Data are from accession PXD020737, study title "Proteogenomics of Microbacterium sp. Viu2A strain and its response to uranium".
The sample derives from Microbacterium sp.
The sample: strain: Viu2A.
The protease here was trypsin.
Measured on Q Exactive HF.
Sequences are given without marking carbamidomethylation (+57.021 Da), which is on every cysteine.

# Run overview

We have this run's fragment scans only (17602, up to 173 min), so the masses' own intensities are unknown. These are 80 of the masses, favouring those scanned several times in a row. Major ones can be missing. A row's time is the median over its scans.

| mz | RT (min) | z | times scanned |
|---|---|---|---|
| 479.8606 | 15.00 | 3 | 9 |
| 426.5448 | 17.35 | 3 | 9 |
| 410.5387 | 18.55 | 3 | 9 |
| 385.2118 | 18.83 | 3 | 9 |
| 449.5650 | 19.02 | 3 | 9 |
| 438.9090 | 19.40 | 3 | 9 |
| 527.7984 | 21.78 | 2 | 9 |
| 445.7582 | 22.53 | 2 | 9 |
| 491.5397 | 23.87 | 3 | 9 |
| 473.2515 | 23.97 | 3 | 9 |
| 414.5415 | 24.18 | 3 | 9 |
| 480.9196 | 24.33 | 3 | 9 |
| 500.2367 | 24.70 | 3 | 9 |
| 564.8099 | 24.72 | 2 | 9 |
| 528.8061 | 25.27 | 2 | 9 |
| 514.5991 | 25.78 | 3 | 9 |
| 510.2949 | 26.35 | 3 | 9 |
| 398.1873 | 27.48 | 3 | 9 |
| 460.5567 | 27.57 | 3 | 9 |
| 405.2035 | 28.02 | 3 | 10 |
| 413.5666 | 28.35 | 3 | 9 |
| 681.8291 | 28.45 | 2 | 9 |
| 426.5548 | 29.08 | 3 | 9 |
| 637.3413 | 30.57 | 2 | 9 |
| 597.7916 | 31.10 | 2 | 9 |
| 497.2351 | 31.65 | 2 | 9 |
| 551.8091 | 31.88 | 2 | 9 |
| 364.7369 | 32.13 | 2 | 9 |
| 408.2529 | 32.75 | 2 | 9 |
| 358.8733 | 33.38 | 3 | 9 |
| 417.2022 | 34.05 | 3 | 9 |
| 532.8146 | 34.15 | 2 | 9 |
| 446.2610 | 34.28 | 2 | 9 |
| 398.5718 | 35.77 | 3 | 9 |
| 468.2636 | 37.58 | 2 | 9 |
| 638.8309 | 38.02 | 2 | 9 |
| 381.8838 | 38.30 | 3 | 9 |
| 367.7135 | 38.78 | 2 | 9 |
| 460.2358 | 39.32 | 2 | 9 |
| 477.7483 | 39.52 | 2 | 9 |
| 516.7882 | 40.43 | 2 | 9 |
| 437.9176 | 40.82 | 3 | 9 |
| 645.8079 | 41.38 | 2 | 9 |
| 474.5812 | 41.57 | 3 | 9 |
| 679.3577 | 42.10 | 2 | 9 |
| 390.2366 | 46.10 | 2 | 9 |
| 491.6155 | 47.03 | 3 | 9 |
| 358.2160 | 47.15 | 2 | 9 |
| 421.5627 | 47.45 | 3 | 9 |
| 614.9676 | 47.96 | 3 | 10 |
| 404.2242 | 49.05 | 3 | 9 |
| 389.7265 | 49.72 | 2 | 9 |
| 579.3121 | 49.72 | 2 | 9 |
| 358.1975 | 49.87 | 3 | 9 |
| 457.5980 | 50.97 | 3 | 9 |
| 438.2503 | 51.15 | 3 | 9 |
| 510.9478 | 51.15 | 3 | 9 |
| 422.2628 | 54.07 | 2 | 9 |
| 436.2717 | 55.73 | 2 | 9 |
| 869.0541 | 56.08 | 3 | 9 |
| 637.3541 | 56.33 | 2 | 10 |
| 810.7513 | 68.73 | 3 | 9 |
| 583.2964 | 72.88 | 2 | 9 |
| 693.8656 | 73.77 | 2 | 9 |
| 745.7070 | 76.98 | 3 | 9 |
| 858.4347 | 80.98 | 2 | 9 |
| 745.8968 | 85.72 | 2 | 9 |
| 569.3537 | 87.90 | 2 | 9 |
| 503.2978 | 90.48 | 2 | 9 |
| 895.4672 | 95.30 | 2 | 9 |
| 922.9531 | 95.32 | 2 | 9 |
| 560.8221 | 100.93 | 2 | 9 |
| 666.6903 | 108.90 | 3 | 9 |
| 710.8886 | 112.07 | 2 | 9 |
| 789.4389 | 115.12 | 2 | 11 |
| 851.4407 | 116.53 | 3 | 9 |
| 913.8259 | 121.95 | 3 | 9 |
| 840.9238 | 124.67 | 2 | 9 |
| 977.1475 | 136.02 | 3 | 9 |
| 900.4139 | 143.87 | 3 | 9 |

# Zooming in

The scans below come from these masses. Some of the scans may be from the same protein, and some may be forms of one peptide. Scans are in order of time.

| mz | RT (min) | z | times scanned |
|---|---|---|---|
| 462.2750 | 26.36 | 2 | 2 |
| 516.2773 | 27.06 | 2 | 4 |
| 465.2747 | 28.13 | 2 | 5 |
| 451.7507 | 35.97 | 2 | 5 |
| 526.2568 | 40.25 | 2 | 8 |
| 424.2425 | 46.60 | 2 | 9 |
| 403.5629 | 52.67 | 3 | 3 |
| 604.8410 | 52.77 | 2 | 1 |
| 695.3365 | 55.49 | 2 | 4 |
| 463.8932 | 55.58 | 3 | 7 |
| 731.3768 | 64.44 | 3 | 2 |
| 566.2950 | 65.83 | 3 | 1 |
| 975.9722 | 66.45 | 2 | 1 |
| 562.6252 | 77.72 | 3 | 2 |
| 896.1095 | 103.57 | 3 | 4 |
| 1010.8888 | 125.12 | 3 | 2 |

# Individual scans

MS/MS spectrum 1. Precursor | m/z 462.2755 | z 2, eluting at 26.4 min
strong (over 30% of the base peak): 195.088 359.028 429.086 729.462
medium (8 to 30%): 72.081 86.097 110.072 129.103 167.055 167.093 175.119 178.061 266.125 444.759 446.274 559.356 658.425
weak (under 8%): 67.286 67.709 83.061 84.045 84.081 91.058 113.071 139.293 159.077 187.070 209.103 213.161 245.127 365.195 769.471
Matched peaks: 175.119 is y1+, 446.274 is y4+, 559.356 is y5+, 658.425 is y6+, 729.462 is y7+, 195.088 is b2+, 266.125 is b3+, 365.195 is b4+, 245.127 is y2-NH3+, 167.093 is a2+, 209.103 is internal-HA, 213.161 is internal-VI, 72.081 is imm V, 86.097 is imm L/I, 110.072 is imm H
Possible sequences:
#1 GHAVIAISR (99%)
Protein: NAD(P)H-binding protein (PWF71_12820, A0AAJ5V9B4, Microbacterium maritypicum)

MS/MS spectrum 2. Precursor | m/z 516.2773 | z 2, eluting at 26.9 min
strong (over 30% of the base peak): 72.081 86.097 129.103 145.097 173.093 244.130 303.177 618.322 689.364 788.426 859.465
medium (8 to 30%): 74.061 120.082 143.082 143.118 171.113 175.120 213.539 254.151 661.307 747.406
Matched peaks: 175.120 is y1+, 303.177 is y2+, 618.322 is y5+, 689.364 is y6+, 788.426 is y7+, 859.465 is y8+, 173.093 is b2+, 244.130 is b3+, 74.061 is a1+, 145.097 is a2+, 143.082 is internal-AA, 143.118 is internal-AV-CO, 171.113 is internal-AV, 72.081 is imm V, 86.097 is imm L/I
Possible sequences:
#1 TAAVASIDQR (99%)
Protein: Glycosyltransferase family 2 protein (F6W70_05895, A0AAD3X5U6, Microbacterium maritypicum)

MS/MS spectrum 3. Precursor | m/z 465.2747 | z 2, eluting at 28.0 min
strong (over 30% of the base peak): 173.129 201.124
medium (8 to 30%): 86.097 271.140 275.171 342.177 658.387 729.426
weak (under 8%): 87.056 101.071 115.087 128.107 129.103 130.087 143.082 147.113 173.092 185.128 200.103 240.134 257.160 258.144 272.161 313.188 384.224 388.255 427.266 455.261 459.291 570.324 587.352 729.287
Matched peaks: 147.113 is y1+, 275.171 is y2+, 388.255 is y3+, 459.291 is y4+, 587.352 is y5+, 658.387 is y6+, 729.426 is y7+, 201.124 is b2+, 272.161 is b3+, 129.103 is y1-H2O+, 130.087 is y1-NH3+, 257.160 is y2-H2O+, 258.144 is y2-NH3+, 570.324 is y5-NH3+, 173.129 is a2+, 115.087 is internal-AA-CO, 143.082 is internal-AA, 185.128 is internal-LA, 200.103 is internal-AQ, 271.140 is internal-AAQ, 313.188 is internal-QAI, 342.177 is internal-AAQA, 384.224 is internal-LAAQ, 86.097 is imm L/I, 101.071 is imm Q
Possible sequences:
#1 SLAAQAIQK (99%)
Protein: Pyruvate dehydrogenase (Acetyl-transferring), homodimeric type (aceE, A0ACD4BAR4, Microbacterium maritypicum)

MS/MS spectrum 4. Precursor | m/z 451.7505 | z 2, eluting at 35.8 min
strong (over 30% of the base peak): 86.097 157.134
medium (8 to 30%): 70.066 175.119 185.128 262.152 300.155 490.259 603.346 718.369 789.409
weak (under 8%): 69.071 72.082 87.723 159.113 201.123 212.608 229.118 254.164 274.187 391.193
Matched peaks: 175.119 is y1+, 262.152 is y2+, 391.193 is y3+, 490.259 is y4+, 603.346 is y5+, 718.369 is y6+, 789.409 is y7+, 185.128 is b2+, 300.155 is b3+, 157.134 is a2+, 201.123 is internal-DI-CO, 229.118 is internal-DI, 72.082 is imm V, 86.097 is imm L/I
Possible sequences:
#1 IADIVESR (75%)
#2 IADLVESR (25%)
The I/L forms fit the peaks equally well.
Protein: 5-carboxymethyl-2-hydroxymuconate semialdehyde dehydrogenase (hpaE, A0AAJ6ASF2, Microbacterium maritypicum)

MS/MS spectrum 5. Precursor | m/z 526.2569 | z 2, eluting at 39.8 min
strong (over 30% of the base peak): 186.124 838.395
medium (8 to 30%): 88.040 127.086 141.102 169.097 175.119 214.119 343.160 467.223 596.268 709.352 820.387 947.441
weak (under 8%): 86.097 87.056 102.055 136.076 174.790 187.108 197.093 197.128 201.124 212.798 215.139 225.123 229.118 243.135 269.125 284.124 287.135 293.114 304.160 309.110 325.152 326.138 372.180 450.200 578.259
Matched peaks: 175.119 is y1+, 304.160 is y2+, 467.223 is y3+, 596.268 is y4+, 709.352 is y5+, 838.395 is y6+, 214.119 is b2+, 343.160 is b3+, 287.135 is y2-NH3+, 450.200 is y3-NH3+, 578.259 is y4-H2O+, 820.387 is y6-H2O+, 197.093 is b2-NH3+, 325.152 is b3-H2O+, 326.138 is b3-NH3+, 87.056 is a1+, 186.124 is a2+, 201.124 is internal-VE-CO, 215.139 is internal-EI-CO, 225.123 is internal-EI-H2O, 229.118 is internal-VE, 243.135 is internal-EI, 293.114 is internal-EY, 372.180 is internal-EIE, 86.097 is imm L/I, 102.055 is imm E, 136.076 is imm Y
Possible sequences:
#1 NVEIEYER (99%)
Protein: Aconitate hydratase A (F6W70_08850, A0AAD3X587, Microbacterium maritypicum)

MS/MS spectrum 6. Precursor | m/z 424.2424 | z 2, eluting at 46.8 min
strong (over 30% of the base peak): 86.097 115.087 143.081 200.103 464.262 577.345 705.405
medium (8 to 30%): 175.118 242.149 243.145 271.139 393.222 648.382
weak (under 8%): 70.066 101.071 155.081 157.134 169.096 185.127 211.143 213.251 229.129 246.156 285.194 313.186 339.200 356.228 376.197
Matched peaks: 175.118 is y1+, 246.156 is y2+, 393.222 is y3+, 464.262 is y4+, 577.345 is y5+, 648.382 is y6+, 705.405 is y7+, 143.081 is b2+, 200.103 is b3+, 271.139 is b4+, 229.129 is y2-NH3+, 376.197 is y3-NH3+, 115.087 is a2+, 243.145 is a4+, 157.134 is internal-AL-CO, 185.127 is internal-AL, 242.149 is internal-GAL, 313.186 is internal-AGAL, 86.097 is imm L/I
Possible sequences:
#1 AAGALAFAR (99%)
Protein: Fructose-bisphosphate aldolase (fbaA, A0AAD3X654, Microbacterium maritypicum)

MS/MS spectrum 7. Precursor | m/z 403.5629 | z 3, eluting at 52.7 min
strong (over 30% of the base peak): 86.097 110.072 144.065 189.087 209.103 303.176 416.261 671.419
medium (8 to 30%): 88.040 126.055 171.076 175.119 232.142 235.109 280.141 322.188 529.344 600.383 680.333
Matched peaks: 175.119 is y1+, 232.142 is y2+, 303.176 is y3+, 416.261 is y4+, 529.344 is y5+, 600.383 is y6+, 671.419 is y7+, 680.333 is b7+, 88.040 is a1+, 189.087 is a2+, 209.103 is internal-AH, 280.141 is internal-AHA, 322.188 is internal-LAH, 86.097 is imm L/I, 110.072 is imm H
Possible sequences:
#1 DTLAHAALIAGR (99%)
Protein: a variant or close relative of Histidine ammonia-lyase (hutH, A0AAD3ZXZ2, Microbacterium maritypicum)

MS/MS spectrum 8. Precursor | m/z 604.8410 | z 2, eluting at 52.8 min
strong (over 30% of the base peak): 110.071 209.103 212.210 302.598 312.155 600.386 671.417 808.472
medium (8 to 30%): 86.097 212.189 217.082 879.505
Matched peaks: 600.386 is y6+, 671.417 is y7+, 808.472 is y8+, 879.505 is y9+, 217.082 is b2+, 312.155 is b3-H2O+, 209.103 is internal-AH, 86.097 is imm L/I, 110.071 is imm H
Possible sequences:
#1 DTLAHAALIAGR (90%)
Protein: a variant or close relative of Histidine ammonia-lyase (hutH, A0AAD3ZXZ2, Microbacterium maritypicum)

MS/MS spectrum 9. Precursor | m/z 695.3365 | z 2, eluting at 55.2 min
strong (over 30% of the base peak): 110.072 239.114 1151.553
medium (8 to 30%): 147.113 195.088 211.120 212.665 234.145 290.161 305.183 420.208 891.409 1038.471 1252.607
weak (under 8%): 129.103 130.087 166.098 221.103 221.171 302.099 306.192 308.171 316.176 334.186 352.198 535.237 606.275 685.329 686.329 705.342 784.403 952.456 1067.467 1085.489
Matched peaks: 147.113 is y1+, 234.145 is y2+, 305.183 is y3+, 420.208 is y4+, 535.237 is y5+, 606.275 is y6+, 705.342 is y7+, 891.409 is y9+, 1038.471 is y10+, 1151.553 is y11+, 1252.607 is y12+, 239.114 is b2+, 352.198 is b3+, 685.329 is b6+, 784.403 is b7+, 1085.489 is b10+, 129.103 is y1-H2O+, 130.087 is y1-NH3+, 221.103 is b2-H2O+, 334.186 is b3-H2O+, 952.456 is b9-H2O+, 1067.467 is b10-H2O+, 211.120 is a2+, 686.329 is precursor-H2O++, 302.099 is internal-ADD, 110.072 is imm H
Possible sequences:
#1 HTIFGEVADDASK (99%)
Protein: Peptidyl-prolyl cis-trans isomerase (F6W70_16750, A0A4Y4B4N0, Microbacterium maritypicum)

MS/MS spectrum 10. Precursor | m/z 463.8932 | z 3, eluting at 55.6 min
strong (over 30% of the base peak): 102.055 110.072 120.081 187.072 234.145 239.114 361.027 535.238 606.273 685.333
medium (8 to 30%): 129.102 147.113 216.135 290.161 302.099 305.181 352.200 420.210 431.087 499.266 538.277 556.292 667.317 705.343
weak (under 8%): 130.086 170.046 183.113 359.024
The same neutral mass as scan 9, at another charge and at about the same time. The peaks in common include scan 9's b6+, y1+, y2+, y3+, y4+, y5+, y6+ and y7+.
Matched peaks: 147.113 is y1+, 234.145 is y2+, 305.181 is y3+, 420.210 is y4+, 535.238 is y5+, 606.273 is y6+, 705.343 is y7+, 239.114 is b2+, 352.200 is b3+, 499.266 is b4+, 556.292 is b5+, 685.333 is b6+, 129.102 is y1-H2O+, 130.086 is y1-NH3+, 216.135 is y2-H2O+, 538.277 is b5-H2O+, 667.317 is b6-H2O+, 187.072 is internal-GE, 302.099 is internal-ADD, 102.055 is imm E, 110.072 is imm H, 120.081 is imm F
Possible sequences:
#1 HTIFGEVADDASK (99%)
Protein: Peptidyl-prolyl cis-trans isomerase (F6W70_16750, A0A4Y4B4N0, Microbacterium maritypicum)

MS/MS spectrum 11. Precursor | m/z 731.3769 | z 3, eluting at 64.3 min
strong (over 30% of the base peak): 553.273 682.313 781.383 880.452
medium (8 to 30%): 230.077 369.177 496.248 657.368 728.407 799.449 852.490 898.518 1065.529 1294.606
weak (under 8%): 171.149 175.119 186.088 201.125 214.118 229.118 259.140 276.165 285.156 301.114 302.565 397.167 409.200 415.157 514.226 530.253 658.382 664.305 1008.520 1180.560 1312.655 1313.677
Matched peaks: 175.119 is y1+, 276.165 is y2+, 496.248 is y4+, 553.273 is y5+, 682.313 is y6+, 781.383 is y7+, 880.452 is y8+, 1008.520 is y9+, 1065.529 is y10+, 1180.560 is y11+, 1294.606 is y12+, 657.368 is b6+, 728.407 is b7+, 799.449 is b8+, 898.518 is b9+, 1312.655 is b13+, 259.140 is y2-NH3+, 664.305 is y6-H2O+, 186.088 is internal-NA, 201.125 is internal-VE-CO, 214.118 is internal-VN, 229.118 is internal-VE, 230.077 is internal-ND, 285.156 is internal-AVN, 301.114 is internal-DGQ, 415.157 is internal-NDGQ
Possible sequences:
#1 LKNAMVAAVNDGQVVEGGYTR (99%)
Protein: Aconitate hydratase A (F6W70_08850, A0AAD3X587, Microbacterium maritypicum)

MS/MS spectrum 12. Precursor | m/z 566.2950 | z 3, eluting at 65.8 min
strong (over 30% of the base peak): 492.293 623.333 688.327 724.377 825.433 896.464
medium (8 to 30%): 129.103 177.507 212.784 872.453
Matched peaks: 492.293 is y4+, 623.333 is y5+, 724.377 is y6+, 825.433 is y7+, 896.464 is y8+, 688.327 is b7+, 872.453 is b9+
Possible sequences:
#1 KGSGTQEIATTMAFVR (90%)
Protein: Pyruvate dehydrogenase (Acetyl-transferring), homodimeric type (aceE, A0ACD4BAR4, Microbacterium maritypicum)

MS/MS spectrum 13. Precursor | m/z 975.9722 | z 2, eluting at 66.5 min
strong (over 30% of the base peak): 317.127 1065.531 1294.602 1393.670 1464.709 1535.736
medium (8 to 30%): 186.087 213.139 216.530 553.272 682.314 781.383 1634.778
Relative to scan 11, the neutral mass is about 241.18 Da lighter. The peaks in common include scan 11's y5+, y6+, y7+, y10+ and y12+.
Matched peaks: 553.272 is y5+, 682.314 is y6+, 781.383 is y7+, 1065.531 is y10+, 1294.602 is y12+, 1393.670 is y13+, 1464.709 is y14+, 1535.736 is y15+, 186.087 is b2+, 317.127 is b3+
Possible sequences:
#1 NAMVAAVNDGQVVEGGYTR (99%)
Protein: Aconitate hydratase A (F6W70_08850, A0AAD3X587, Microbacterium maritypicum)

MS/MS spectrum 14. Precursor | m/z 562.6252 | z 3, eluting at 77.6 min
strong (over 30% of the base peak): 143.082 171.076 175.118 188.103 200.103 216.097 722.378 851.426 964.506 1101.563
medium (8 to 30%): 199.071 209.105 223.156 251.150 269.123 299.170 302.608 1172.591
Matched peaks: 175.118 is y1+, 188.103 is y3++, 722.378 is y6+, 851.426 is y7+, 964.506 is y8+, 1101.563 is y9+, 1172.591 is y10+, 216.097 is b2+, 199.071 is b2-NH3+, 269.123 is b3-H2O+, 200.103 is internal-AQ, 223.156 is internal-HL-CO, 251.150 is internal-HL, 299.170 is internal-AQV
Possible sequences:
#1 NTAQVAHLESFLAER (99%)
Protein: Adenylate kinase (adk, A0A4Y4B4T9, Microbacterium maritypicum)

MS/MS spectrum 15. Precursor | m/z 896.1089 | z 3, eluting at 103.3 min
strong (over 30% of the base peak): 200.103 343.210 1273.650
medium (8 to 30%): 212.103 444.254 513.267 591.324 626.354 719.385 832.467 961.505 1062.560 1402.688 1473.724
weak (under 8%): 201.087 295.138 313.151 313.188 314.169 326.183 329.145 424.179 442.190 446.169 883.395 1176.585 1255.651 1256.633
Matched peaks: 343.210 is y3+, 444.254 is y4+, 591.324 is y5+, 719.385 is y6+, 832.467 is y7+, 961.505 is y8+, 1062.560 is y9+, 1176.585 is y10+, 1273.650 is y11+, 1402.688 is y12+, 1473.724 is y13+, 200.103 is b2+, 313.188 is b3+, 513.267 is b5+, 626.354 is b6+, 326.183 is y3-NH3+, 1255.651 is y11-H2O+, 1256.633 is y11-NH3+, 201.087 is internal-EA, 212.103 is internal-PN, 295.138 is internal-PNT-H2O, 313.151 is internal-PNT, 314.169 is internal-IEA, 329.145 is internal-DAAA, 442.190 is internal-EPNT, 446.169 is internal-GSWD
Possible sequences:
#1 AQIEALGSWDAAAEPNTEIQFTPAR (99%)
Protein: Aconitate hydratase A (F6W70_08850, A0AAD3X587, Microbacterium maritypicum)

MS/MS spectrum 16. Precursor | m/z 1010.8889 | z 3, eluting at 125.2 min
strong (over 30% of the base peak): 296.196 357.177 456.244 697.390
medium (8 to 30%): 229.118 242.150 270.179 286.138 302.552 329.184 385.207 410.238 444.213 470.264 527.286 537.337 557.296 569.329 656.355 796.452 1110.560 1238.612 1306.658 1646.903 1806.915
Matched peaks: 270.179 is b3+, 385.207 is b4+, 456.244 is b5+, 569.329 is b6+, 697.390 is b8+, 796.452 is b9+, 1806.915 is b19+, 242.150 is y3-H2O+, 470.264 is y5-H2O+, 229.118 is internal-VE, 286.138 is internal-VDA, 296.196 is internal-PVV, 329.184 is internal-VQT, 357.177 is internal-DAIG, 537.337 is internal-PVVLQ
Possible sequences:
#1 AVVDAIGAVQTGAGDRPVEPVVLQSIDIVAA (60%)
Protein: Peptidyl-prolyl cis-trans isomerase (F6W70_16750, A0A4Y4B4N0, Microbacterium maritypicum), if the peptide is right

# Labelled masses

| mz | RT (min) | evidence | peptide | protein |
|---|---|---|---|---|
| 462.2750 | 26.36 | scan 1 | GHAVIAISR | NAD(P)H-binding protein (A0AAJ5V9B4) |
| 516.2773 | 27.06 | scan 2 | TAAVASIDQR | Glycosyltransferase family 2 protein (A0AAD3X5U6) |
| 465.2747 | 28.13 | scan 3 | SLAAQAIQK | aceE |
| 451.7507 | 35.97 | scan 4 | IADIVESR (I or L uncertain) | hpaE |
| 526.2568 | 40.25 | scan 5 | NVEIEYER | Aconitate hydratase A (A0AAD3X587) |
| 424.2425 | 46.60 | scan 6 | AAGALAFAR | fbaA |
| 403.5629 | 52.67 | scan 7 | DTLAHAALIAGR | a variant or close relative of hutH |
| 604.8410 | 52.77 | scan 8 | DTLAHAALIAGR | a variant or close relative of hutH |
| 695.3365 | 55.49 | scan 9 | HTIFGEVADDASK | Peptidyl-prolyl cis-trans isomerase (A0A4Y4B4N0) |
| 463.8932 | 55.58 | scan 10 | HTIFGEVADDASK | Peptidyl-prolyl cis-trans isomerase (A0A4Y4B4N0) |
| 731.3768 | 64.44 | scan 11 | LKNAMVAAVNDGQVVEGGYTR | Aconitate hydratase A (A0AAD3X587) |
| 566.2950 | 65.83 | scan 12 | KGSGTQEIATTMAFVR | aceE |
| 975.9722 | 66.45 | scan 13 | NAMVAAVNDGQVVEGGYTR | Aconitate hydratase A (A0AAD3X587) |
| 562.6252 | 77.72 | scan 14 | NTAQVAHLESFLAER | adk |
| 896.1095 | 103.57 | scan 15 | AQIEALGSWDAAAEPNTEIQFTPAR | Aconitate hydratase A (A0AAD3X587) |
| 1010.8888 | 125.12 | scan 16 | AVVDAIGAVQTGAGDRPVEPVVLQSIDIVAA (uncertain) | Peptidyl-prolyl cis-trans isomerase (A0A4Y4B4N0), if the peptide is right |

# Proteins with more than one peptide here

- Scans 3 and 12: 2 peptides of Pyruvate dehydrogenase (Acetyl-transferring), homodimeric type (aceE, A0ACD4BAR4, Microbacterium maritypicum). These scans cover residues 498-513 and 882-890 of its 908 residues.
- Scans 5, 11, 13 and 15: 4 peptides of Aconitate hydratase A (F6W70_08850, A0AAD3X587, Microbacterium maritypicum). These scans cover residues 57-81, 141-148 and 764-784 of its 944 residues.